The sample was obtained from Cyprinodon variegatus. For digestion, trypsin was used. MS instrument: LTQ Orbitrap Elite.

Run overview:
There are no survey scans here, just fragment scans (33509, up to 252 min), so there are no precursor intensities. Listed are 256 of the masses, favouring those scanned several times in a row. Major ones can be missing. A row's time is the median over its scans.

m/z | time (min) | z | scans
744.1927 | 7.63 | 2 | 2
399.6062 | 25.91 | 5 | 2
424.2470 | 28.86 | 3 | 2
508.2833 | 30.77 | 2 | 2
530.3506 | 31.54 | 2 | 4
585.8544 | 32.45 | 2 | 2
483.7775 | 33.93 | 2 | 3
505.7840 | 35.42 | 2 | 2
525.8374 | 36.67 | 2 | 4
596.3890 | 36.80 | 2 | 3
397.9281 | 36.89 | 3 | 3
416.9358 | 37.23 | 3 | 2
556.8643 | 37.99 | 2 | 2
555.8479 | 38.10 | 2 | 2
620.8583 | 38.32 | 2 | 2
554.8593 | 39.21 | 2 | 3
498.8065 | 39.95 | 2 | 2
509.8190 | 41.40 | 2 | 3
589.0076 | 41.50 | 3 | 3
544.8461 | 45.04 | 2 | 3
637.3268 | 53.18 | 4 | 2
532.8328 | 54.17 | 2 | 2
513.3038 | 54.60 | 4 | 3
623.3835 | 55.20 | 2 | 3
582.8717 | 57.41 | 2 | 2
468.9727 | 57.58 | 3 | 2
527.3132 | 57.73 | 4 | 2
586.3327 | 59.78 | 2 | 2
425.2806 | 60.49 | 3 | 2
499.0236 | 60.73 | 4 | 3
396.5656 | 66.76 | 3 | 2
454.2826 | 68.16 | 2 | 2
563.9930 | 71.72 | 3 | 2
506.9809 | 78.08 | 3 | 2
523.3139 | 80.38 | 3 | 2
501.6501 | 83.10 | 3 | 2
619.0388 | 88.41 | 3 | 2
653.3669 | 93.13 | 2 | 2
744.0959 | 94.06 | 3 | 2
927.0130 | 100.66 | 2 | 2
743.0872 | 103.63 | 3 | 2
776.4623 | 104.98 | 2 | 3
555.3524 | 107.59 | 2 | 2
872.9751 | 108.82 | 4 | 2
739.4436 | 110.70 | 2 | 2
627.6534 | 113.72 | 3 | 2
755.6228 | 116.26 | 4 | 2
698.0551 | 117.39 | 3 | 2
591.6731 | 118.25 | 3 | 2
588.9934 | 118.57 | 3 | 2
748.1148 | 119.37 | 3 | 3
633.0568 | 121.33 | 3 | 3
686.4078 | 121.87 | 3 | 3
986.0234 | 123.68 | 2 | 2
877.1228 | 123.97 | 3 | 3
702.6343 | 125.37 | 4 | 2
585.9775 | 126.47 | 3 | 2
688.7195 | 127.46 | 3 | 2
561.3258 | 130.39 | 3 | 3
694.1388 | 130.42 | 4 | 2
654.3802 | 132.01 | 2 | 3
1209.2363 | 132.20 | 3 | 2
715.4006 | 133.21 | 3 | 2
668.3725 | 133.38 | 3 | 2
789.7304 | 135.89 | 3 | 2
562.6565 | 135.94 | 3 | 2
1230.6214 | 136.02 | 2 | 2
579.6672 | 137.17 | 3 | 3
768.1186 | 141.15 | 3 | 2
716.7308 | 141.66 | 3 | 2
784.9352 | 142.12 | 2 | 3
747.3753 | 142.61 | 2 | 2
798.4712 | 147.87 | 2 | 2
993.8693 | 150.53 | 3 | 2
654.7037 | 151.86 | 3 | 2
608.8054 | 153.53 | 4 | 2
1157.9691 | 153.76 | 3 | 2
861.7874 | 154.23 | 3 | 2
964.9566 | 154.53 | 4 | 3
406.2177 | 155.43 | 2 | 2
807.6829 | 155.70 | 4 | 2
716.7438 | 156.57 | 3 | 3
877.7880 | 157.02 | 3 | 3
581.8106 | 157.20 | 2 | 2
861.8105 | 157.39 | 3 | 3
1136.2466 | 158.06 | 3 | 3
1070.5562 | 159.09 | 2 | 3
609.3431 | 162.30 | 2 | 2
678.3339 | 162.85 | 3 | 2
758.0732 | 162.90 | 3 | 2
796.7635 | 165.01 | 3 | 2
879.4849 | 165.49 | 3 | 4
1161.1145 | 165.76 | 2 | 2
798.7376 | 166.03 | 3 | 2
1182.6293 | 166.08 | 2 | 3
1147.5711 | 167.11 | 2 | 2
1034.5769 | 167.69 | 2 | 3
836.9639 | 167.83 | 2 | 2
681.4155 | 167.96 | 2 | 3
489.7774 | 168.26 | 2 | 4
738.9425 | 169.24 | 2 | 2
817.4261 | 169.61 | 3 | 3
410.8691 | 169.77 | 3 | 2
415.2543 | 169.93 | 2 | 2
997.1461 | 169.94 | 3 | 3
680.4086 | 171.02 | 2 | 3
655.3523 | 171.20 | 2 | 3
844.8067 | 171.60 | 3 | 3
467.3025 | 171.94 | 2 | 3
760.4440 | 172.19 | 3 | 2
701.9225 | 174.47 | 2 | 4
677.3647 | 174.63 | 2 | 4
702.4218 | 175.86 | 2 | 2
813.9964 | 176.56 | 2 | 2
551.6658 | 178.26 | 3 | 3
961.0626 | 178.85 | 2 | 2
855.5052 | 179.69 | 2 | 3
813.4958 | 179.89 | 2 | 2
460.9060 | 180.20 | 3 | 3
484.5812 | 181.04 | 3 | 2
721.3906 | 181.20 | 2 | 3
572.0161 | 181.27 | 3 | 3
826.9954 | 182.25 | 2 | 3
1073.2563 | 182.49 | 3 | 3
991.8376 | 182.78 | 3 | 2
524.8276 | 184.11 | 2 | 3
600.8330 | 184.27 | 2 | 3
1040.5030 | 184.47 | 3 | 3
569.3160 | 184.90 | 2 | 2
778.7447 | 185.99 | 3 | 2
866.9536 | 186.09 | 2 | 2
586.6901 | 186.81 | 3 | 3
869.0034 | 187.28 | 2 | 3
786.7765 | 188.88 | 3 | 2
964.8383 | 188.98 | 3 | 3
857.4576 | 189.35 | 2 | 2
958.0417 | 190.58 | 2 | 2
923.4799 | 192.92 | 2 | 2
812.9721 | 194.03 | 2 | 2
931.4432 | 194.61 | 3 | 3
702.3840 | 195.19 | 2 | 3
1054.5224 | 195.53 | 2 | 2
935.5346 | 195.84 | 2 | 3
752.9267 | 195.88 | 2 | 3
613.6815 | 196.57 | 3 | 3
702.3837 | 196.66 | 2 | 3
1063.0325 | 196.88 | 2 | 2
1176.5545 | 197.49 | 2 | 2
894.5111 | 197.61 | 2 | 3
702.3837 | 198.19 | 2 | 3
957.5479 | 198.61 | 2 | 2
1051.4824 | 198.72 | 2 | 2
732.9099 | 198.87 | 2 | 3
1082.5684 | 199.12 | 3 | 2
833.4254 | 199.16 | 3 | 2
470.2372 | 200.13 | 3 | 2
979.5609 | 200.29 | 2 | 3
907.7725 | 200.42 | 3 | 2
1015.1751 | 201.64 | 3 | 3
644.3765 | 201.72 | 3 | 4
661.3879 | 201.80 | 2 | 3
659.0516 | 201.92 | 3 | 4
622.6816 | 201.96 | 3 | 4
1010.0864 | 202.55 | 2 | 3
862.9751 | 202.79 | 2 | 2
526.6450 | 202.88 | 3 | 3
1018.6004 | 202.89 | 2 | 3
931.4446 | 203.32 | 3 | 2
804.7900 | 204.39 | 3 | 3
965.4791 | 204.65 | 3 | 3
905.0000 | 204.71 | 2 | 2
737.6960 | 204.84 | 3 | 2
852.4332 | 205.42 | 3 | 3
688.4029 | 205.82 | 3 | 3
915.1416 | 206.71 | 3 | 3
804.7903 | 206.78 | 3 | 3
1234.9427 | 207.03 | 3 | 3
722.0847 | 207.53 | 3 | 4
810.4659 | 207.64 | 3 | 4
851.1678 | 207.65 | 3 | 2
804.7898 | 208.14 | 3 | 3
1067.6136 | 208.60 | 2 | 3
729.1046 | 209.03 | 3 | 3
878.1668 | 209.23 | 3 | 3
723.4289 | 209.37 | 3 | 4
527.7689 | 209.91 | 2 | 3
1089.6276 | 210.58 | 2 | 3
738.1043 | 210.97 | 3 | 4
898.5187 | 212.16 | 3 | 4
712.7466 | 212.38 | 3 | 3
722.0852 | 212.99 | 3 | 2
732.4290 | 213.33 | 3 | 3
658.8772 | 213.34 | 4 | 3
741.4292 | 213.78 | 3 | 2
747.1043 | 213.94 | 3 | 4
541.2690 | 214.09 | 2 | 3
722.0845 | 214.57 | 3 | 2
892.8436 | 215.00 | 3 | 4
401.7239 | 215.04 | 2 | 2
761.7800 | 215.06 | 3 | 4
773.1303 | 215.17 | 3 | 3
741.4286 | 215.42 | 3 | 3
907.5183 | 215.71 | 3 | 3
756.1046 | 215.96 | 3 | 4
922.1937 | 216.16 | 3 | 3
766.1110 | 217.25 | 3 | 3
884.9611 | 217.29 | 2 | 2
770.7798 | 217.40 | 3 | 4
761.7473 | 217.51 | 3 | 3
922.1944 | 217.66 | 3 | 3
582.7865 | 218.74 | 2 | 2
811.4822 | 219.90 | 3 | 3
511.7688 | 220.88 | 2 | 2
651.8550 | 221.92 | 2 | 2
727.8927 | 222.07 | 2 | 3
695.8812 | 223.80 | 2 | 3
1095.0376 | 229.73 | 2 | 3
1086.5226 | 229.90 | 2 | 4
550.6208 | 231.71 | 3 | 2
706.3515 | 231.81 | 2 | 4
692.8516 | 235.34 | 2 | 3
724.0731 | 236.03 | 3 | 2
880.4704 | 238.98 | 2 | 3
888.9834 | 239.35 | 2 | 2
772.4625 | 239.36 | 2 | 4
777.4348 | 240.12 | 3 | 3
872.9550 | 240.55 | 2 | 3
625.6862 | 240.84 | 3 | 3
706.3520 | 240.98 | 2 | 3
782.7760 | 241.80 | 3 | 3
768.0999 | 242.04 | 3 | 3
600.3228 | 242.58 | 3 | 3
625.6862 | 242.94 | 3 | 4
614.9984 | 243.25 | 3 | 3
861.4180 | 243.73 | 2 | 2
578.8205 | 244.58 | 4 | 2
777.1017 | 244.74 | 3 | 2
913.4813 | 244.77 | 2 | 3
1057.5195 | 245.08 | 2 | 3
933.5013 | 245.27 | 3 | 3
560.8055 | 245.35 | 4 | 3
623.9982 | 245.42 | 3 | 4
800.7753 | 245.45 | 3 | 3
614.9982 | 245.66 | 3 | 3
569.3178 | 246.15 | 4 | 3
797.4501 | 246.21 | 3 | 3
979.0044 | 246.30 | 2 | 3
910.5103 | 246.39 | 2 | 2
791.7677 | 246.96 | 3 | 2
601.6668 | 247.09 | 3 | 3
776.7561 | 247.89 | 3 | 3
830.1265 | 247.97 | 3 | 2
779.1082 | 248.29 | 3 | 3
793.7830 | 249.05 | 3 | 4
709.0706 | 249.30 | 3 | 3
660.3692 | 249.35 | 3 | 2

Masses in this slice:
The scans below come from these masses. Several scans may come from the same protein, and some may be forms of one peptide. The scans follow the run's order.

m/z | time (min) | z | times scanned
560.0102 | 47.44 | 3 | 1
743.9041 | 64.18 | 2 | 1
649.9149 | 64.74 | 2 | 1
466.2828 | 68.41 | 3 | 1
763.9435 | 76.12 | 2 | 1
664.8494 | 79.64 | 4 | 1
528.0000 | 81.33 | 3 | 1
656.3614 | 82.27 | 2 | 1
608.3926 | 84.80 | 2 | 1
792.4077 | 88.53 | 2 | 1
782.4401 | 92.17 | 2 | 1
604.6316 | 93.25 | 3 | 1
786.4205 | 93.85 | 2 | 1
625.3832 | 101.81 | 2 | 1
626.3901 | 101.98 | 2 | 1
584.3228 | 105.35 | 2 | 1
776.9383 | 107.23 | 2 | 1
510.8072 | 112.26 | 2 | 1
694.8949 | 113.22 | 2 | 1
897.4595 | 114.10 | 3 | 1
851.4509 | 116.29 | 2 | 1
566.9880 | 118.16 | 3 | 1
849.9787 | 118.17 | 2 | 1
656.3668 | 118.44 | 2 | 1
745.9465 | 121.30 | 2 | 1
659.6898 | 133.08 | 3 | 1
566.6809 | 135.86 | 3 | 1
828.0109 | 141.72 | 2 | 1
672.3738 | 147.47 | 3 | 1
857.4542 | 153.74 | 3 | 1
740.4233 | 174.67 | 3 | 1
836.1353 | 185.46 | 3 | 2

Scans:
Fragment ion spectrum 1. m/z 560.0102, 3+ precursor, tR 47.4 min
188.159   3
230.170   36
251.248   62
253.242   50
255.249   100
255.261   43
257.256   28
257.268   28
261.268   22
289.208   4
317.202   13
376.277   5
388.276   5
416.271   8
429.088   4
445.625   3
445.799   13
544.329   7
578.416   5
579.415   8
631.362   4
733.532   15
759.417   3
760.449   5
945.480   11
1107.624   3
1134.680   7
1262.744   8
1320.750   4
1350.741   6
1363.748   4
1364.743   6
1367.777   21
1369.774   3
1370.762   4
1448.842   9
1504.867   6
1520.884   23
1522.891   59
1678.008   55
Annotated peaks: 376.277 y_1, 733.532 y_2, 1134.680 y_6, 1262.744 y_7, 317.202 b_1, 416.271 b_2, 544.329 b_3, 631.362 b_4, 759.417 b_5, 945.480 b_7, 289.208 a_1, 388.276 a_2, 1678.008 precursor, 230.170 whole tag
Leading candidate: [TMT6plex]-SVQSQADK[TMT6plex]K[TMT6plex], 90%
Protein: F-actin-capping protein subunit beta (A0A3Q2DKA6)

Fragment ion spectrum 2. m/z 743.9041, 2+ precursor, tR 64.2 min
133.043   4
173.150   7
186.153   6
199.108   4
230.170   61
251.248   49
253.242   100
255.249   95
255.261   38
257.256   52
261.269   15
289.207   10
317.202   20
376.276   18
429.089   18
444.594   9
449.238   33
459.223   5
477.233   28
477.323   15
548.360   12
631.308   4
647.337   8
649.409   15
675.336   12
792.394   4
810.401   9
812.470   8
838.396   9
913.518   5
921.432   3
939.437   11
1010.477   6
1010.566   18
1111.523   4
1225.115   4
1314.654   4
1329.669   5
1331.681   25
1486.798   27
Annotated peaks: 376.276 y_1, 477.323 y_2, 548.360 y_3, 649.409 y_4, 812.470 y_5, 913.518 y_6, 1010.566 y_7, 317.202 b_1, 477.233 b_2, 675.336 b_4, 838.396 b_5, 939.437 b_6, 1010.477 b_7, 1111.523 b_8, 459.223 b_2-H2O, 921.432 b_6-H2O, 289.207 a_1, 449.238 a_2, 647.337 a_4, 810.401 a_5, 1486.798 precursor, 133.043 C(cam) immonium, 230.170 whole tag
Leading candidate: [TMT6plex]-SC[Carbamidomethyl]PTYTATK[TMT6plex], 99%
Protein: 15-hydroxyprostaglandin dehydrogenase [NAD(+)] (A0A3Q2EKM4)

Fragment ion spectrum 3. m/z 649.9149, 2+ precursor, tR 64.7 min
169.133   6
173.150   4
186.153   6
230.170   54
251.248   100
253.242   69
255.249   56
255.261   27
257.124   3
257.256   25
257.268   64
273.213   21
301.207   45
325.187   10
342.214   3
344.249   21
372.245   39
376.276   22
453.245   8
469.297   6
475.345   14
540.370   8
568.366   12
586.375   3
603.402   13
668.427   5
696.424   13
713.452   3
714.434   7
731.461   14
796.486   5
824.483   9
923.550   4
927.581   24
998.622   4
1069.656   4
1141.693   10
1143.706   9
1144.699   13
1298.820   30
Annotated peaks: 376.276 y_1, 475.345 y_2, 603.402 y_3, 731.461 y_4, 927.581 y_6, 998.622 y_7, 301.207 b_1, 372.245 b_2, 469.297 b_3, 568.366 b_4, 696.424 b_5, 824.483 b_6, 923.550 b_7, 586.375 y_3-NH3, 713.452 y_4-H2O, 714.434 y_4-NH3, 273.213 a_1, 344.249 a_2, 540.370 a_4, 668.427 a_5, 796.486 a_6, 1298.820 precursor, 325.187 int. PVQ, 453.245 int. PVQQ, 230.170 whole tag
Leading candidate: [TMT6plex]-AAPVQQVK[TMT6plex], 99%
Protein: Eukaryotic translation elongation factor 1 delta a (guanine nucleotide exchange protein) (A0A3Q2C7E1)

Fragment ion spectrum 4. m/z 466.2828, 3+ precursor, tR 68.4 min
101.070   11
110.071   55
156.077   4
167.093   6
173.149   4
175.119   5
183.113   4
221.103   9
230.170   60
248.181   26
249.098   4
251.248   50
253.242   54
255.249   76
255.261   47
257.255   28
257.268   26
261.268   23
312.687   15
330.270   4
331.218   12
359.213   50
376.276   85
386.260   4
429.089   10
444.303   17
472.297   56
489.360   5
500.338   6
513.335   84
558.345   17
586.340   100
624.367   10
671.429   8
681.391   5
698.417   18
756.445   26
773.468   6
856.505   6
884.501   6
Annotated peaks: 376.276 y_1, 513.335 y_2, 698.417 y_4, 359.213 b_1, 472.297 b_2, 586.340 b_3, 756.445 b_5, 884.501 b_6, 624.367 y_3-NH3, 312.687 y_3-NH3++, 681.391 y_4-NH3, 331.218 a_1, 444.303 a_2, 558.345 a_3, 856.505 a_6, 101.070 Q immonium, 110.071 H immonium, 230.170 whole tag
Leading candidate: [TMT6plex]-ELNLGQHK[TMT6plex], 99%
Protein: Programmed cell death protein 4 (A0A3Q2CAU8)

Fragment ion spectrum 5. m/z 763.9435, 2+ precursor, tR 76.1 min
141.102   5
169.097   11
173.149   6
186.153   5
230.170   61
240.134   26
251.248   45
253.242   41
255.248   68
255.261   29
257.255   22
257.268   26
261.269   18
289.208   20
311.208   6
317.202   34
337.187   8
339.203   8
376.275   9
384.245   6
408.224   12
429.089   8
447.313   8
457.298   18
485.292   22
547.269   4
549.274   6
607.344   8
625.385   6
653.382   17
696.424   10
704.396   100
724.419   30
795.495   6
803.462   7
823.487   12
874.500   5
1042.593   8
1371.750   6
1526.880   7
Annotated peaks: 376.275 y_1, 447.313 y_2, 607.344 y_3, 704.396 y_4, 803.462 y_5, 874.500 y_6, 1042.593 y_8, 317.202 b_1, 485.292 b_3, 653.382 b_5, 724.419 b_6, 823.487 b_7, 289.208 a_1, 457.298 a_3, 625.385 a_5, 696.424 a_6, 795.495 a_7, 1526.880 precursor, 240.134 int. APA, 337.187 int. PAPA, 339.203 int. PAAV, 408.224 int. PAPAA, 230.170 whole tag
Leading candidate: [TMT6plex]-SPAPAAVPC[Carbamidomethyl]AK[TMT6plex], 99%
Protein: Eukaryotic translation elongation factor 1 delta a (guanine nucleotide exchange protein) (A0A3Q2C7E1)

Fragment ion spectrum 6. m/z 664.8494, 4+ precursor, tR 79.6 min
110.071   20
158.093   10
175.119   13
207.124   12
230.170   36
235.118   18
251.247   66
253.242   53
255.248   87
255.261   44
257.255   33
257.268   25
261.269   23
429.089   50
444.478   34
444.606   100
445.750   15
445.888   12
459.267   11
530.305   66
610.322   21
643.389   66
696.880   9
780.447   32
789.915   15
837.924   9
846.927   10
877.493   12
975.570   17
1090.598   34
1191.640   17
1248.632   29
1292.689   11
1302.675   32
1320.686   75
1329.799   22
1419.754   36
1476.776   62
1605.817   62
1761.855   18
Annotated peaks: 175.119 y_1, 459.267 y_4, 530.305 y_5, 643.389 y_6, 780.447 y_7, 877.493 y_8, 975.570 b_4, 1090.598 b_5, 610.322 b_6++, 1320.686 b_7, 1419.754 b_8, 1476.776 b_9, 1605.817 b_10, 846.927 b_11++, 158.093 y_1-NH3, 1302.675 b_7-H2O, 837.924 b_11-H2O++, 1292.689 a_7, 207.124 int. PH-CO, 235.118 int. PH, 110.071 H immonium, 230.170 whole tag
Leading candidate: [TMT6plex]-QMEK[TMT6plex]DETVGESSPHIANIGR, 99%
Protein: F-actin-capping protein subunit beta (A0A3Q2DKA6)

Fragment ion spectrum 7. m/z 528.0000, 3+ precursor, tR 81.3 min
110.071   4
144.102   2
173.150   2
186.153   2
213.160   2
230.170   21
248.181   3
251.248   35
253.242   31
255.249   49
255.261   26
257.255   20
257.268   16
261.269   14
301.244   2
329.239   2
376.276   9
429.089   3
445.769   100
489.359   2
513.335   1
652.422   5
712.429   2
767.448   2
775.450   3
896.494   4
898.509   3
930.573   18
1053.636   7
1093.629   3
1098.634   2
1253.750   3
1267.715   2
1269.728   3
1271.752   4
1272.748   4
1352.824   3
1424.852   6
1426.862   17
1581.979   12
Annotated peaks: 376.276 y_1, 489.359 y_2, 652.422 y_3, 767.448 y_4, 896.494 y_5, 1253.750 y_6, 329.239 b_1, 930.573 b_4, 1093.629 b_5, 301.244 a_1, 1581.979 precursor, 230.170 whole tag
Leading candidate: [TMT6plex]-VK[TMT6plex]EDYLK[TMT6plex], 90%
Protein: Unconventional myosin-Ih-like (A0A3Q2GQN8)

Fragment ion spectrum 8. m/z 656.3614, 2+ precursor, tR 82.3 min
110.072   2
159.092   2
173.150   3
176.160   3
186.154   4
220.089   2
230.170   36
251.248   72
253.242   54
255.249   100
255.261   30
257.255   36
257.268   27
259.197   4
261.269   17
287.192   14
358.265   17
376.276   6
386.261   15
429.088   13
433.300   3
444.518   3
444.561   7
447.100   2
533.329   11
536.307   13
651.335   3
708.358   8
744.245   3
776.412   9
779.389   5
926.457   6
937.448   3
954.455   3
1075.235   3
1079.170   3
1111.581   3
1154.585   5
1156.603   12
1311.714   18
Annotated peaks: 376.276 y_1, 536.307 y_2, 651.335 y_3, 708.358 y_4, 779.389 y_5, 926.457 y_6, 287.192 b_1, 386.261 b_2, 533.329 b_3, 776.412 b_6, 259.197 a_1, 358.265 a_2, 1311.714 precursor, 230.170 whole tag
Leading candidate: [TMT6plex]-GVFAGDC[Carbamidomethyl]K[TMT6plex], 99%
Protein: Protoporphyrinogen oxidase (A0A3Q2D3L4)

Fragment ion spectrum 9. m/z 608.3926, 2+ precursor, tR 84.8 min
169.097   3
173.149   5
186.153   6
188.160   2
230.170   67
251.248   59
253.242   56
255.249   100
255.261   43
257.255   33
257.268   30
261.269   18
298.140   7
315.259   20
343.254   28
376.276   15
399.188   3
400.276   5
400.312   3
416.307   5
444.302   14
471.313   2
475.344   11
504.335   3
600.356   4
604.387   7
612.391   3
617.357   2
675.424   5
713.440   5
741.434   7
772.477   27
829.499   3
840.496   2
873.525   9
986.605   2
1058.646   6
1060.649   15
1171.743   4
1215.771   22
Annotated peaks: 376.276 y_1, 475.344 y_2, 604.387 y_3, 675.424 y_4, 772.477 y_5, 873.525 y_6, 343.254 b_1, 444.302 b_2, 612.391 b_4, 741.434 b_5, 840.496 b_6, 315.259 a_1, 416.307 a_2, 713.440 a_5, 1215.771 precursor, 298.140 int. PAE, 399.188 int. TPAE, 230.170 whole tag
Leading candidate: [TMT6plex]-LTPAEVK[TMT6plex], 99%
Protein: Proteasome subunit alpha type (A0A3Q2FG08)

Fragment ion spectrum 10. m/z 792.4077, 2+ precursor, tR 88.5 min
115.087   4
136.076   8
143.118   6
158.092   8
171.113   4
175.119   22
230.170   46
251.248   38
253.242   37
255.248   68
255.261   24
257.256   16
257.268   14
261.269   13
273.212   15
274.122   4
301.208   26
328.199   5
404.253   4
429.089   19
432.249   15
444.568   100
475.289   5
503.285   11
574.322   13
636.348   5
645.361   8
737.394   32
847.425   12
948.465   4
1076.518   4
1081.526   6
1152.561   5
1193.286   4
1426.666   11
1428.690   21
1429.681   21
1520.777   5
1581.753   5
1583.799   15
Annotated peaks: 175.119 y_1, 636.348 y_6, 737.394 y_7, 1081.526 y_11, 1152.561 y_12, 301.208 b_1, 432.249 b_2, 503.285 b_3, 574.322 b_4, 645.361 b_5, 847.425 b_7, 948.465 b_8, 1076.518 b_10, 158.092 y_1-NH3, 328.199 y_3-NH3, 273.212 a_1, 404.253 a_2, 475.289 a_3, 1583.799 precursor, 274.122 int. MAA, 136.076 Y immonium, 230.170 whole tag
Leading candidate: [TMT6plex]-AMAAASDTAGYGIR, 99%
Protein: 15-hydroxyprostaglandin dehydrogenase [NAD(+)] (A0A3Q2EKM4)

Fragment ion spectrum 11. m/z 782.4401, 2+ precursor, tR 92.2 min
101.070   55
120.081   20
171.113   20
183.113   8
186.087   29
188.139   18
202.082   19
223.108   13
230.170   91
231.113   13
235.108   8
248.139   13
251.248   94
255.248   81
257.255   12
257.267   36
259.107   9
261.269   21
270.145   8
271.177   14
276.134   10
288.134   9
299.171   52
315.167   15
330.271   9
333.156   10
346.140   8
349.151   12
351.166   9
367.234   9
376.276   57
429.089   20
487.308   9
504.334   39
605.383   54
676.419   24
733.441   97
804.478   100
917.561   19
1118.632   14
Annotated peaks: 376.276 y_1, 504.334 y_2, 605.383 y_3, 676.419 y_4, 733.441 y_5, 804.478 y_6, 917.561 y_7, 1118.632 y_9, 171.113 b_2, 299.171 b_3, 487.308 y_2-NH3, 271.177 a_3, 186.087 int. GQ, 202.082 int. SN, 235.108 int. FS, 248.139 int. QF-CO, 276.134 int. QF, 315.167 int. SNL, 333.156 int. GQF, 349.151 int. FSN, 101.070 Q immonium, 120.081 F immonium, 230.170 whole tag
Leading candidate: LGQFSNLAGATQK[TMT6plex], 99%
Protein: 15-hydroxyprostaglandin dehydrogenase [NAD(+)] (A0A3Q2EKM4)

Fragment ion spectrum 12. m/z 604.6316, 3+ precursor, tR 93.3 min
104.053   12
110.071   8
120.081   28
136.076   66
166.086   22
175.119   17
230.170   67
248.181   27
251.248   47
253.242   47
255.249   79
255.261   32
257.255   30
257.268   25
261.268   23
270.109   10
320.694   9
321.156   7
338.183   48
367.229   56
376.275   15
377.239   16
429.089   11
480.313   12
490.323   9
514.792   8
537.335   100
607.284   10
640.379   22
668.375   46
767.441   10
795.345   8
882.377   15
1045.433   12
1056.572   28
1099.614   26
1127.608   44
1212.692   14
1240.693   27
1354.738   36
Annotated peaks: 175.119 y_1, 338.183 y_2, 607.284 y_5, 795.345 y_7, 882.377 y_8, 1045.433 y_9, 367.229 b_1, 480.313 b_2, 537.335 b_3, 668.375 b_4, 767.441 b_5, 321.156 y_2-NH3, 640.379 a_4, 270.109 int. GPD, 104.053 M immonium, 110.071 H immonium, 136.076 Y immonium, 230.170 whole tag
Leading candidate: [TMT6plex]-HIGMVYSGMGPDYR, 99%
Protein: Proteasome subunit alpha type (A0A3Q2FG08)

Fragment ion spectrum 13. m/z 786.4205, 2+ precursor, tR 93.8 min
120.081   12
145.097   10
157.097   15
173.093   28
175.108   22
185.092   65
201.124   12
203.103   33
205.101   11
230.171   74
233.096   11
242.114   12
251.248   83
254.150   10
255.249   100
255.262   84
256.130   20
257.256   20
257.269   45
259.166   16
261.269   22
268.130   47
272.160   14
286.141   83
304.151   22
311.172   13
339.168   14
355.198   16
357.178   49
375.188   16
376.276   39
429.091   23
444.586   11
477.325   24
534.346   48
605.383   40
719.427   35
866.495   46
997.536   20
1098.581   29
Annotated peaks: 376.276 y_1, 477.325 y_2, 534.346 y_3, 605.383 y_4, 719.427 y_5, 866.495 y_6, 997.536 y_7, 1098.581 y_8, 203.103 b_2, 304.151 b_3, 375.188 b_4, 185.092 b_2-H2O, 286.141 b_3-H2O, 357.178 b_4-H2O, 175.108 a_2, 145.097 int. TA-CO, 173.093 int. TA, 201.124 int. VT, 205.101 int. TM-CO, 233.096 int. TM, 254.150 int. TAV-H2O, 272.160 int. TAV, 120.081 F immonium, 230.171 whole tag
Leading candidate: TTTAVTMFNAGTK[TMT6plex], 99%
Protein: Peptidase M20 domain containing 1, tandem duplicate 2 (A0A3Q2GB45)

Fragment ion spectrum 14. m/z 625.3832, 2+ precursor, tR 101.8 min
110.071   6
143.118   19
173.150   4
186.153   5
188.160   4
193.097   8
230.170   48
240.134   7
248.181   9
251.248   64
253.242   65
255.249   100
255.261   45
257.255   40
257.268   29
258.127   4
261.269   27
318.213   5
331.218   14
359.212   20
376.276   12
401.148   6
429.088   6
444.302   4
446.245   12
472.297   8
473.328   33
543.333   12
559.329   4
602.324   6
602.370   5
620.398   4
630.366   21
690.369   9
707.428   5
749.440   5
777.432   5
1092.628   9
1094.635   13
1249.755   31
Annotated peaks: 376.276 y_1, 473.328 y_2, 620.398 y_3, 707.428 y_4, 359.212 b_1, 472.297 b_2, 543.333 b_3, 630.366 b_4, 777.432 b_5, 331.218 a_1, 444.302 a_2, 602.370 a_4, 749.440 a_5, 1249.755 precursor, 230.170 whole tag
Leading candidate: [TMT6plex]-ELASFPK[TMT6plex], 90%
Protein: Leucine rich repeat containing 59 (A0A3Q2CZL8)

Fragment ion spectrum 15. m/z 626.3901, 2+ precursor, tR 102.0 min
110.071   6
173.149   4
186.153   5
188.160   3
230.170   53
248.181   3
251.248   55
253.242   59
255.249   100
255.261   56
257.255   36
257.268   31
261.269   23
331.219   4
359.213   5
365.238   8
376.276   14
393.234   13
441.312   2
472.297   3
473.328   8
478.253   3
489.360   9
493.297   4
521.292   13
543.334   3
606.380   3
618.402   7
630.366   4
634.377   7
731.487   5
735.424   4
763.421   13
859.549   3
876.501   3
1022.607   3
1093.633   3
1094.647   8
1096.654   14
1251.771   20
Annotated peaks: 376.276 y_1, 473.328 y_2, 359.213 b_1, 472.297 b_2, 543.334 b_3, 630.366 b_4, 331.219 a_1, 230.170 whole tag
Leading candidate: [TMT6plex]-ELASFPK[TMT6plex] with an M+2 precursor, 80%
Protein: Leucine rich repeat containing 59 (A0A3Q2CZL8), if the peptide is right

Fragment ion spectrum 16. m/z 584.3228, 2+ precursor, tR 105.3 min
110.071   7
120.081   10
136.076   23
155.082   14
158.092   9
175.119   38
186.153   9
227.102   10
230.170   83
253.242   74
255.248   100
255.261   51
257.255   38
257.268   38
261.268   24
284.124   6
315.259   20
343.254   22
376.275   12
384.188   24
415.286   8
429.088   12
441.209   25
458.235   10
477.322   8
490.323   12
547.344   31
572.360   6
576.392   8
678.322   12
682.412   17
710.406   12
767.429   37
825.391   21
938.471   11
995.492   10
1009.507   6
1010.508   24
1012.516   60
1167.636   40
Annotated peaks: 175.119 y_1, 458.235 y_4, 678.322 y_6, 825.391 y_7, 343.254 b_1, 490.323 b_2, 547.344 b_3, 710.406 b_4, 767.429 b_5, 158.092 y_1-NH3, 384.188 y_3-NH3, 441.209 y_4-NH3, 315.259 a_1, 682.412 a_4, 1167.636 precursor, 284.124 int. GPE, 120.081 F immonium, 136.076 Y immonium, 230.170 whole tag
Leading candidate: [TMT6plex]-LFGYGPER, 99%
Protein: Peptidase M20 domain containing 1, tandem duplicate 2 (A0A3Q2GB45)

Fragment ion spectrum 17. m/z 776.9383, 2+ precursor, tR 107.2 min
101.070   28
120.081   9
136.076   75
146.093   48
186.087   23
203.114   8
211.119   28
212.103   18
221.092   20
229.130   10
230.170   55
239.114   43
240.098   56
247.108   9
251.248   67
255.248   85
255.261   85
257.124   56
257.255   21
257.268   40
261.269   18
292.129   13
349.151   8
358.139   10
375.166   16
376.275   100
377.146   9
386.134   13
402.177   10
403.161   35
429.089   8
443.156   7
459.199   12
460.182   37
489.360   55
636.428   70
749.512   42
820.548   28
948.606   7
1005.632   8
Annotated peaks: 376.275 y_1, 489.360 y_2, 636.428 y_3, 749.512 y_4, 820.548 y_5, 948.606 y_6, 1005.632 y_7, 257.124 b_2, 239.114 b_2-H2O, 240.098 b_2-NH3, 402.177 b_3-H2O, 403.161 b_3-NH3, 459.199 b_4-H2O, 460.182 b_4-NH3, 101.070 a_1, 229.130 a_2, 186.087 int. GQ, 221.092 int. YG, 292.129 int. QY, 349.151 int. QYG, 120.081 F immonium, 136.076 Y immonium, 230.170 whole tag
Leading candidate: QQYGAGQALFIK[TMT6plex], 99%
Protein: 15-hydroxyprostaglandin dehydrogenase [NAD(+)] (A0A3Q2EKM4)

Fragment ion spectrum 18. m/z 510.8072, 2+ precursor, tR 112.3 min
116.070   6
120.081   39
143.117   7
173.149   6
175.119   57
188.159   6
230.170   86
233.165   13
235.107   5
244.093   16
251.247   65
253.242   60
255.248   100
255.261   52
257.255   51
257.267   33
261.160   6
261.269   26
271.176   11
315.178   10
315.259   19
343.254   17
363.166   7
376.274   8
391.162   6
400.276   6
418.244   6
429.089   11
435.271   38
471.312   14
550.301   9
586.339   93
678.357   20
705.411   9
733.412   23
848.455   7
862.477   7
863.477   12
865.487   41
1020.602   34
Annotated peaks: 175.119 y_1, 435.271 y_3, 550.301 y_4, 678.357 y_6, 343.254 b_1, 400.276 b_2, 471.312 b_3, 586.339 b_4, 733.412 b_5, 271.176 y_2-NH3, 418.244 y_3-NH3, 315.259 a_1, 705.411 a_5, 1020.602 precursor, 244.093 int. GAD, 391.162 int. GADF, 120.081 F immonium, 230.170 whole tag
Leading candidate: [TMT6plex]-IGADFLR, 99%
Protein: Aspartate aminotransferase (A0A3Q2CAY0)

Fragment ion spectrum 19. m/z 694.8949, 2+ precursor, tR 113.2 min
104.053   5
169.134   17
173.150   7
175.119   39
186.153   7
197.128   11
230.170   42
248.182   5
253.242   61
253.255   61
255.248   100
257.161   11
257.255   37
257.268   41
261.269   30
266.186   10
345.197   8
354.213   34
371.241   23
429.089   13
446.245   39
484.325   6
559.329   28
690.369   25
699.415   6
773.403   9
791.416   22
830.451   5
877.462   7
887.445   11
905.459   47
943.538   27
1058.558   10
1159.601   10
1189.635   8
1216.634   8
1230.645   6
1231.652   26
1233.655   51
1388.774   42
Annotated peaks: 175.119 y_1, 371.241 y_3, 484.325 y_4, 699.415 y_6, 830.451 y_7, 943.538 y_8, 1058.558 y_9, 446.245 b_2, 559.329 b_3, 690.369 b_4, 791.416 b_5, 905.459 b_6, 257.161 y_2-NH3, 354.213 y_3-NH3, 773.403 b_5-H2O, 887.445 b_6-H2O, 877.462 a_6, 1388.774 precursor, 104.053 M immonium, 230.170 whole tag
Leading candidate: [TMT6plex]-TDLMTNIPVR, 99%
Protein: 15-hydroxyprostaglandin dehydrogenase [NAD(+)] (A0A3Q2EKM4)

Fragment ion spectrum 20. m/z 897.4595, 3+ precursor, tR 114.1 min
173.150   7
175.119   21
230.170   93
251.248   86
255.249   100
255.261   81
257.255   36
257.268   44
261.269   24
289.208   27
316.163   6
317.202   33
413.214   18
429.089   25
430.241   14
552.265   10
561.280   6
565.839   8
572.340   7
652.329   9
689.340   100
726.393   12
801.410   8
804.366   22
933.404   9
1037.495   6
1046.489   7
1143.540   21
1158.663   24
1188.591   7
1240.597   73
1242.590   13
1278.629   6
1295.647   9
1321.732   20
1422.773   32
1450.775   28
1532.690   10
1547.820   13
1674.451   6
Annotated peaks: 175.119 y_1, 430.241 y_4, 561.280 y_5, 689.340 y_7, 804.366 y_8, 933.404 y_9, 1046.489 y_10, 1143.540 y_11, 1240.597 y_12, 1532.690 y_14, 317.202 b_1, 801.410 b_5, 1158.663 b_6, 1321.732 b_7, 1450.775 b_8, 1547.820 b_9, 316.163 y_3-NH3, 413.214 y_4-NH3, 1037.495 y_17-NH3++, 289.208 a_1, 572.340 a_3, 1422.773 a_8, 552.265 int. PPIED, 230.170 whole tag
Leading candidate: [TMT6plex]-SPWSNK[TMT6plex]YEPPIEDGAMPSAR, 99%
Protein: F-actin-capping protein subunit beta (A0A3Q2DKA6)

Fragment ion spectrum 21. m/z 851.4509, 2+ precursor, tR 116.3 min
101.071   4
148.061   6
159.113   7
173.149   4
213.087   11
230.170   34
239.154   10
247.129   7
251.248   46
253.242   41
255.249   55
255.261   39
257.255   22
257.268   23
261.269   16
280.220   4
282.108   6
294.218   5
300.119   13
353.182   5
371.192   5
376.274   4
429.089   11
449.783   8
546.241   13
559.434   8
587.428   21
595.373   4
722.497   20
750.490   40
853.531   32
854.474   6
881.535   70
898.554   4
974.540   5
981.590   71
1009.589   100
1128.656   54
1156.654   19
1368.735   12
Annotated peaks: 148.061 y_1, 247.129 y_2, 546.241 y_5, 587.428 b_1, 750.490 b_2, 881.535 b_3, 1009.589 b_4, 1156.654 b_5, 1368.735 b_7, 559.434 a_1, 722.497 a_2, 853.531 a_3, 981.590 a_4, 1128.656 a_5, 213.087 int. PN[Deamidated], 282.108 int. PN[Deamidated]S-H2O, 300.119 int. PN[Deamidated]S, 101.071 Q immonium, 230.170 whole tag
Leading candidate: [TMT6plex]-K[TMT6plex]YMQFPN[Deamidated]SVE, 90%
Protein: 15-hydroxyprostaglandin dehydrogenase [NAD(+)] (A0A3Q2EKM4)

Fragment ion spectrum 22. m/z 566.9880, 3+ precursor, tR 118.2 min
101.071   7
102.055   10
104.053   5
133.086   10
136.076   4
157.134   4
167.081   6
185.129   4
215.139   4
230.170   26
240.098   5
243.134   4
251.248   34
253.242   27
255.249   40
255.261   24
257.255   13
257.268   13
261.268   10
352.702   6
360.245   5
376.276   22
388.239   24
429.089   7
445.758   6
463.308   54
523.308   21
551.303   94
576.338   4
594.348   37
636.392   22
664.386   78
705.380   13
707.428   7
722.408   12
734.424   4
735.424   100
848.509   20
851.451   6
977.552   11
Annotated peaks: 376.276 y_1, 463.308 y_2, 594.348 y_3, 722.408 y_4, 851.451 y_5, 388.239 b_2, 551.303 b_3, 664.386 b_4, 735.424 b_5, 848.509 b_6, 977.552 b_7, 576.338 y_3-H2O, 705.380 y_4-NH3, 352.702 y_4-H2O++, 360.245 a_2, 523.308 a_3, 636.392 a_4, 707.428 a_5, 157.134 int. IA-CO, 185.129 int. IA, 215.139 int. LE-CO, 243.134 int. LE, 101.071 Q immonium, 102.055 E immonium, 104.053 M immonium, 136.076 Y immonium, 230.170 whole tag
Leading candidate: [TMT6plex]-GTYIALEQMSK[TMT6plex], 99%
Protein: 15-hydroxyprostaglandin dehydrogenase [NAD(+)] (A0A3Q2EKM4)

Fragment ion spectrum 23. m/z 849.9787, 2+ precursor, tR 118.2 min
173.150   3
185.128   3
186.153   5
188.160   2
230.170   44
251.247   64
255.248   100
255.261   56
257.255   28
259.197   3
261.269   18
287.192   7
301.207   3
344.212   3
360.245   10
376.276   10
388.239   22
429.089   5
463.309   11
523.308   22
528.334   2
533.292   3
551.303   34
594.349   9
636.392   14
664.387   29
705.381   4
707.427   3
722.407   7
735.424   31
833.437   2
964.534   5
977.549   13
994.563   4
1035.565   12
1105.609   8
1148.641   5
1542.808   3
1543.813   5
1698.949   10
Same neutral mass as scan 22, at another charge and at about the same time. Shared peaks include scan 22's b_3, b_4, b_5, b_7, y_1, y_2, y_3 and y_4.
Annotated peaks: 376.276 y_1, 463.309 y_2, 594.349 y_3, 722.407 y_4, 964.534 y_6, 1035.565 y_7, 287.192 b_1, 388.239 b_2, 551.303 b_3, 664.387 b_4, 735.424 b_5, 977.549 b_7, 1105.609 b_8, 705.381 y_4-NH3, 833.437 y_5-H2O, 533.292 b_3-H2O, 259.197 a_1, 360.245 a_2, 523.308 a_3, 636.392 a_4, 707.427 a_5, 1698.949 precursor, 230.170 whole tag
Leading candidate: [TMT6plex]-GTYIALEQMSK[TMT6plex], 99%
Protein: 15-hydroxyprostaglandin dehydrogenase [NAD(+)] (A0A3Q2EKM4)

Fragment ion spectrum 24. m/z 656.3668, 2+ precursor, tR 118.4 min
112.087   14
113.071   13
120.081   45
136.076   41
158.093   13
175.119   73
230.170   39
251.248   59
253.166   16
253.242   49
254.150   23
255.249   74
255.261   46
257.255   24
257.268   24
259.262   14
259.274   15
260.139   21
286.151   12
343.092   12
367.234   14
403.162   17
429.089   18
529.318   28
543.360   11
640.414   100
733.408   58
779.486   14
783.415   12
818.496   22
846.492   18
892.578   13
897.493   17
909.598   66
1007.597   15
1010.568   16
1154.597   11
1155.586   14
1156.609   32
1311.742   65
Annotated peaks: 175.119 y_1, 783.415 y_6, 529.318 b_3, 733.408 b_5, 846.492 b_6, 158.093 y_1-NH3, 286.151 y_2-NH3, 818.496 a_6, 112.087 R-NH3 immonium, 120.081 F immonium, 136.076 Y immonium, 230.170 whole tag
Leading candidate: [TMT6plex]-GLEFGLYQR, 99%
Protein: PITH domain-containing protein 1 (A0A3Q2DBW2)

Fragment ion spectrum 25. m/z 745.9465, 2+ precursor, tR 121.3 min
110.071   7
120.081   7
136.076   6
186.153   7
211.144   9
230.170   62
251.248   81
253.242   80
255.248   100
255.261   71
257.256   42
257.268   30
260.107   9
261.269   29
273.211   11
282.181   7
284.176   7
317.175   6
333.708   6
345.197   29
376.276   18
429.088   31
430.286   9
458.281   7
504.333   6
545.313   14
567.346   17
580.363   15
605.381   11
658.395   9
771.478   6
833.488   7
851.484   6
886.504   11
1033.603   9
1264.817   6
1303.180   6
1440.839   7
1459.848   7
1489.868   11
Annotated peaks: 376.276 y_1, 504.333 y_2, 605.381 y_3, 833.488 y_5, 1033.603 y_7, 345.197 b_1, 458.281 b_2, 545.313 b_3, 658.395 b_4, 771.478 b_5, 886.504 b_6, 430.286 a_2, 230.170 whole tag
Leading candidate: [TMT6plex]-DLSLLDTQK[TMT6plex], 99%
Protein: Angiotensinogen (A0A3Q2EFZ1)

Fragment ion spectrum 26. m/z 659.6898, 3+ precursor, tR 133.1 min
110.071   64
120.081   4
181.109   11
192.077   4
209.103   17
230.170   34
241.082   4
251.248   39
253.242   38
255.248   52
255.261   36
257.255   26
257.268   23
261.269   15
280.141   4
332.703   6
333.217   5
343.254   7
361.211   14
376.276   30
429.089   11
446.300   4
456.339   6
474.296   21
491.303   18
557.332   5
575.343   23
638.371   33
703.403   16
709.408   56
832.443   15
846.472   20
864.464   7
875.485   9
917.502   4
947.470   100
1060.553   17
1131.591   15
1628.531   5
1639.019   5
Annotated peaks: 376.276 y_1, 491.303 y_2, 638.371 y_3, 709.408 y_4, 846.472 y_5, 917.502 y_6, 361.211 b_1, 474.296 b_2, 575.343 b_3, 703.403 b_4, 832.443 b_5, 947.470 b_6, 1060.553 b_7, 1131.591 b_8, 557.332 b_3-H2O, 333.217 a_1, 446.300 a_2, 181.109 int. AH-CO, 209.103 int. AH, 280.141 int. AHA, 110.071 H immonium, 120.081 F immonium, 230.170 whole tag
Leading candidate: [TMT6plex]-MLTQEDIAHAFDK[TMT6plex], 99%
Protein: Programmed cell death protein 4 (A0A3Q2CAU8)

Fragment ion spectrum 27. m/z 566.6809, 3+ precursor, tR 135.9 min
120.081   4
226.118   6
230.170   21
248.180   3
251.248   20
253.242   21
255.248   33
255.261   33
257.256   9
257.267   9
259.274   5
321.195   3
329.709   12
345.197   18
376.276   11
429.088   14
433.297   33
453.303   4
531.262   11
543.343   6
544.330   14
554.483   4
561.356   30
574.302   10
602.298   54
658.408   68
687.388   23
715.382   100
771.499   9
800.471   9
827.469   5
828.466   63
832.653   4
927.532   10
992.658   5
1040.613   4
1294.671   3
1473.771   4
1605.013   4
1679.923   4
Annotated peaks: 376.276 y_1, 433.297 y_2, 561.356 y_3, 658.408 y_4, 329.709 y_4++, 771.499 y_5, 345.197 b_1, 531.262 b_3, 602.298 b_4, 715.382 b_5, 828.466 b_6, 927.532 b_7, 1040.613 b_8, 543.343 y_3-H2O, 544.330 y_3-NH3, 321.195 y_4-NH3++, 574.302 a_4, 687.388 a_5, 800.471 a_6, 226.118 int. PQ, 230.170 whole tag
Leading candidate: [TMT6plex]-N[Deamidated]GEALLVLPQGK[TMT6plex], 99%
Protein: 15-hydroxyprostaglandin dehydrogenase [NAD(+)] (A0A3Q2EKM4)

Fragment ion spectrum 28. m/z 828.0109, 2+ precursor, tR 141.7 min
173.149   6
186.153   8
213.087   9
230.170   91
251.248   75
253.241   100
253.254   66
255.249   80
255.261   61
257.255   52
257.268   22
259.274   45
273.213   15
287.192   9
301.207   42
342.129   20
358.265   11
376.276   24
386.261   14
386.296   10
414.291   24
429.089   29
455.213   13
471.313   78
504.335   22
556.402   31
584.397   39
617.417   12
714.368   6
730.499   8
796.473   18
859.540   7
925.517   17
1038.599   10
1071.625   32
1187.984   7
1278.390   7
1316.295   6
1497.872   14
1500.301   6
Annotated peaks: 376.276 y_1, 504.335 y_2, 617.417 y_3, 730.499 y_4, 859.540 y_5, 1071.625 y_7, 301.207 b_1, 414.291 b_2, 471.313 b_3, 584.397 b_4, 796.473 b_6, 925.517 b_7, 1038.599 b_8, 358.265 y_1-H2O, 273.213 a_1, 386.296 a_2, 556.402 a_4, 342.129 int. PDE, 455.213 int. LPDE, 230.170 whole tag
Leading candidate: [TMT6plex]-ALGLPDELIQK[TMT6plex], 99%
Protein: Fatty acid-binding protein, liver-type (A0A3Q2DFZ8)

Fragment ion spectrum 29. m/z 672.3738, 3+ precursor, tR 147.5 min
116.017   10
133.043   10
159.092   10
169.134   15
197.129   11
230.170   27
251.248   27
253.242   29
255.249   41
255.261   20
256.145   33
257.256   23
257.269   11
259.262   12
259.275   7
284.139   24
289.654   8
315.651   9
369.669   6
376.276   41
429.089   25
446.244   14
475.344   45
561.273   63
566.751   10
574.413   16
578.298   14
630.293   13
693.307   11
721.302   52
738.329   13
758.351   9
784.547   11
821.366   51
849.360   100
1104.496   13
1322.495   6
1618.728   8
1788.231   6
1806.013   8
Annotated peaks: 376.276 y_1, 475.344 y_2, 574.413 y_3, 784.547 y_5, 446.244 b_2, 561.273 b_3, 721.302 b_4, 849.360 b_5, 693.307 a_4, 821.366 a_5, 169.134 int. PV-CO, 197.129 int. PV, 256.145 int. PW-CO, 284.139 int. PW, 133.043 C(cam) immonium, 159.092 W immonium, 230.170 whole tag
Leading candidate: [TMT6plex]-TDDC[Carbamidomethyl]QPWVLPVVK[TMT6plex], 99%
Protein: Aspartate aminotransferase (A0A3Q2CAY0)

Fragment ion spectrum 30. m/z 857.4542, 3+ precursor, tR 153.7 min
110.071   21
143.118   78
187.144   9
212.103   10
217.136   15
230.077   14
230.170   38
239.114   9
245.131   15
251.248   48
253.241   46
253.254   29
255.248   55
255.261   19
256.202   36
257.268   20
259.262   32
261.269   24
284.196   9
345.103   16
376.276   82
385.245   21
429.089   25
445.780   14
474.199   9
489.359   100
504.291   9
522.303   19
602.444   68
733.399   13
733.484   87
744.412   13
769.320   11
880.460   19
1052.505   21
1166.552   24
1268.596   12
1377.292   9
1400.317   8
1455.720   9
Annotated peaks: -
Leading candidate: no peptide assigned

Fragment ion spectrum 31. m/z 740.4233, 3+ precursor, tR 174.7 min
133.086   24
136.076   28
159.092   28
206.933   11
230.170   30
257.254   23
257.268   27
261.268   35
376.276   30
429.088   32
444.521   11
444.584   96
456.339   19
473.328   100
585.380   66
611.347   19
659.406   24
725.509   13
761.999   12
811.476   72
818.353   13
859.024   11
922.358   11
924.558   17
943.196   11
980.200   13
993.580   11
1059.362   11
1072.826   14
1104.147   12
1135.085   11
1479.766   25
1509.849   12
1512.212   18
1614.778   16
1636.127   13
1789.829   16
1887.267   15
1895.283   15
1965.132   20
Annotated peaks: 376.276 y_1, 473.328 y_2, 659.406 y_3, 456.339 b_2, 585.380 b_3, 811.476 b_5, 924.558 b_6, 993.580 b_7-H2O, 136.076 Y immonium, 159.092 W immonium, 230.170 whole tag
Leading candidate: [TMT6plex]-LLEPELSEYSGIWPK[TMT6plex], 90%
Protein: Vitellogenin domain-containing protein (A0A3Q2FF28)

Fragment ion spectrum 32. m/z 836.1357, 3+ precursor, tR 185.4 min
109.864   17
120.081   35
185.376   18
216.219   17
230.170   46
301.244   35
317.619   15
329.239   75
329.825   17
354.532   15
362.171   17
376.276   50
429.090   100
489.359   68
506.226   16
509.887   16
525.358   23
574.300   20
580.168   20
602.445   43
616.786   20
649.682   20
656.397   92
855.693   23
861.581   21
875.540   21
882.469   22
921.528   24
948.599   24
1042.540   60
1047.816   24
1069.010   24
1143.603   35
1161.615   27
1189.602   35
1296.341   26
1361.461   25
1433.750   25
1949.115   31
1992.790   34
Annotated peaks: 376.276 y_1, 489.359 y_2, 602.445 y_3, 875.540 y_6, 329.239 b_1, 525.358 b_3, 656.397 b_4, 1042.540 b_8, 1189.602 b_9, 301.244 a_1, 1161.615 a_9, 120.081 F immonium, 230.170 whole tag
Leading candidate: [TMT6plex]-VPVMVDN[Deamidated]GFVLTESDAILK[TMT6plex], 75%
Protein: glutathione transferase (A0A3Q2C7C9), if the peptide is right

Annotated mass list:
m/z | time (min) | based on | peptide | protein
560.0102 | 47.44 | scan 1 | [TMT6plex]-SVQSQADK[TMT6plex]K[TMT6plex] | F-actin-capping protein subunit beta (A0A3Q2DKA6)
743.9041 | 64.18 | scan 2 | [TMT6plex]-SC[Carbamidomethyl]PTYTATK[TMT6plex] | 15-hydroxyprostaglandin dehydrogenase [NAD(+)] (A0A3Q2EKM4)
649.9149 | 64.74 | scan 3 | [TMT6plex]-AAPVQQVK[TMT6plex] | Eukaryotic translation elongation factor 1 delta a (guanine nucleotide exchange protein) (A0A3Q2C7E1)
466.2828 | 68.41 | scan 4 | [TMT6plex]-ELNLGQHK[TMT6plex] | Programmed cell death protein 4 (A0A3Q2CAU8)
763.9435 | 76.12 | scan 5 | [TMT6plex]-SPAPAAVPC[Carbamidomethyl]AK[TMT6plex] | Eukaryotic translation elongation factor 1 delta a (guanine nucleotide exchange protein) (A0A3Q2C7E1)
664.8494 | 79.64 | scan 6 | [TMT6plex]-QMEK[TMT6plex]DETVGESSPHIANIGR | F-actin-capping protein subunit beta (A0A3Q2DKA6)
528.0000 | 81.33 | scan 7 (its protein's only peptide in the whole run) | [TMT6plex]-VK[TMT6plex]EDYLK[TMT6plex] | Unconventional myosin-Ih-like (A0A3Q2GQN8) (rests on one peptide)
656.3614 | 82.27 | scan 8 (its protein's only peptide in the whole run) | [TMT6plex]-GVFAGDC[Carbamidomethyl]K[TMT6plex] | Protoporphyrinogen oxidase (A0A3Q2D3L4) (rests on one peptide)
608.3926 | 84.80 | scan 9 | [TMT6plex]-LTPAEVK[TMT6plex] | Proteasome subunit alpha type (A0A3Q2FG08)
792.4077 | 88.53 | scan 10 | [TMT6plex]-AMAAASDTAGYGIR | 15-hydroxyprostaglandin dehydrogenase [NAD(+)] (A0A3Q2EKM4)
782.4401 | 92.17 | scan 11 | LGQFSNLAGATQK[TMT6plex] | 15-hydroxyprostaglandin dehydrogenase [NAD(+)] (A0A3Q2EKM4)
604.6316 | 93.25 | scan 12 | [TMT6plex]-HIGMVYSGMGPDYR | Proteasome subunit alpha type (A0A3Q2FG08)
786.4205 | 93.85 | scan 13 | TTTAVTMFNAGTK[TMT6plex] | Peptidase M20 domain containing 1, tandem duplicate 2 (A0A3Q2GB45)
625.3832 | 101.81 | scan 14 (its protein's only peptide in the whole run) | [TMT6plex]-ELASFPK[TMT6plex] | Leucine rich repeat containing 59 (A0A3Q2CZL8) (rests on one peptide)
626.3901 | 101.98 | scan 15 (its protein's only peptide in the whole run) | [TMT6plex]-ELASFPK[TMT6plex] with an M+2 precursor (uncertain) | Leucine rich repeat containing 59 (A0A3Q2CZL8), if the peptide is right (rests on one peptide)
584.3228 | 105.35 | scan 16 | [TMT6plex]-LFGYGPER | Peptidase M20 domain containing 1, tandem duplicate 2 (A0A3Q2GB45)
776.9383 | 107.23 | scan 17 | QQYGAGQALFIK[TMT6plex] | 15-hydroxyprostaglandin dehydrogenase [NAD(+)] (A0A3Q2EKM4)
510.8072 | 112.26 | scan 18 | [TMT6plex]-IGADFLR | Aspartate aminotransferase (A0A3Q2CAY0)
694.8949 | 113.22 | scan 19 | [TMT6plex]-TDLMTNIPVR | 15-hydroxyprostaglandin dehydrogenase [NAD(+)] (A0A3Q2EKM4)
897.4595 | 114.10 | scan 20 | [TMT6plex]-SPWSNK[TMT6plex]YEPPIEDGAMPSAR | F-actin-capping protein subunit beta (A0A3Q2DKA6)
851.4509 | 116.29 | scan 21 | [TMT6plex]-K[TMT6plex]YMQFPN[Deamidated]SVE | 15-hydroxyprostaglandin dehydrogenase [NAD(+)] (A0A3Q2EKM4)
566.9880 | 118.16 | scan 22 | [TMT6plex]-GTYIALEQMSK[TMT6plex] | 15-hydroxyprostaglandin dehydrogenase [NAD(+)] (A0A3Q2EKM4)
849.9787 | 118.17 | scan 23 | [TMT6plex]-GTYIALEQMSK[TMT6plex] | 15-hydroxyprostaglandin dehydrogenase [NAD(+)] (A0A3Q2EKM4)
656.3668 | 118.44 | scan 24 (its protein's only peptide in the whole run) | [TMT6plex]-GLEFGLYQR | PITH domain-containing protein 1 (A0A3Q2DBW2) (rests on one peptide)
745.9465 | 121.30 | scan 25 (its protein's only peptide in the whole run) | [TMT6plex]-DLSLLDTQK[TMT6plex] | Angiotensinogen (A0A3Q2EFZ1) (rests on one peptide)
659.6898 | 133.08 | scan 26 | [TMT6plex]-MLTQEDIAHAFDK[TMT6plex] | Programmed cell death protein 4 (A0A3Q2CAU8)
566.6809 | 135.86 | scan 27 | [TMT6plex]-N[Deamidated]GEALLVLPQGK[TMT6plex] | 15-hydroxyprostaglandin dehydrogenase [NAD(+)] (A0A3Q2EKM4)
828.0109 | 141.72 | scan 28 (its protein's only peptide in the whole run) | [TMT6plex]-ALGLPDELIQK[TMT6plex] | Fatty acid-binding protein, liver-type (A0A3Q2DFZ8) (rests on one peptide)
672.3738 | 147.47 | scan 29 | [TMT6plex]-TDDC[Carbamidomethyl]QPWVLPVVK[TMT6plex] | Aspartate aminotransferase (A0A3Q2CAY0)
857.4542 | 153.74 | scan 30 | unknown | -
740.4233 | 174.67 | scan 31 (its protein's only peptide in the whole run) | [TMT6plex]-LLEPELSEYSGIWPK[TMT6plex] | Vitellogenin domain-containing protein (A0A3Q2FF28) (rests on one peptide)
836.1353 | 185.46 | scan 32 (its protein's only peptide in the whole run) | [TMT6plex]-VPVMVDN[Deamidated]GFVLTESDAILK[TMT6plex] (uncertain) | glutathione transferase (A0A3Q2C7C9), if the peptide is right (rests on one peptide)

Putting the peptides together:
- Scans 1, 6 and 20: 3 peptides of F-actin-capping protein subunit beta (A0A3Q2DKA6). These scans cover residues 73-92, 196-215 and 245-253 of its 272 residues.
- Scans 2, 10, 11, 17, 19, 21, 22, 23 and 27: 8 peptides of 15-hydroxyprostaglandin dehydrogenase [NAD(+)] (A0A3Q2EKM4). These scans cover residues 51-62, 114-124, 147-155, 164-177, 188-210 and 237-258 of its 258 residues.
- Scans 3 and 5: 2 peptides of Eukaryotic translation elongation factor 1 delta a (guanine nucleotide exchange protein) (A0A3Q2C7E1). These scans cover residues 306-324 of its 457 residues.
- Scans 4 and 26: 2 peptides of Programmed cell death protein 4 (A0A3Q2CAU8). These scans cover residues 191-198 and 231-243 of its 467 residues.
- Scans 9 and 12: 2 peptides of Proteasome subunit alpha type (A0A3Q2FG08). These scans cover residues 71-84 and 221-227 of its 234 residues.
- Scans 13 and 16: 2 peptides of Peptidase M20 domain containing 1, tandem duplicate 2 (A0A3Q2GB45). These scans cover residues 330-337 and 381-393 of its 548 residues.
- Scans 18 and 29: 2 peptides of Aspartate aminotransferase (A0A3Q2CAY0). These scans cover residues 40-52 and 112-118 of its 410 residues.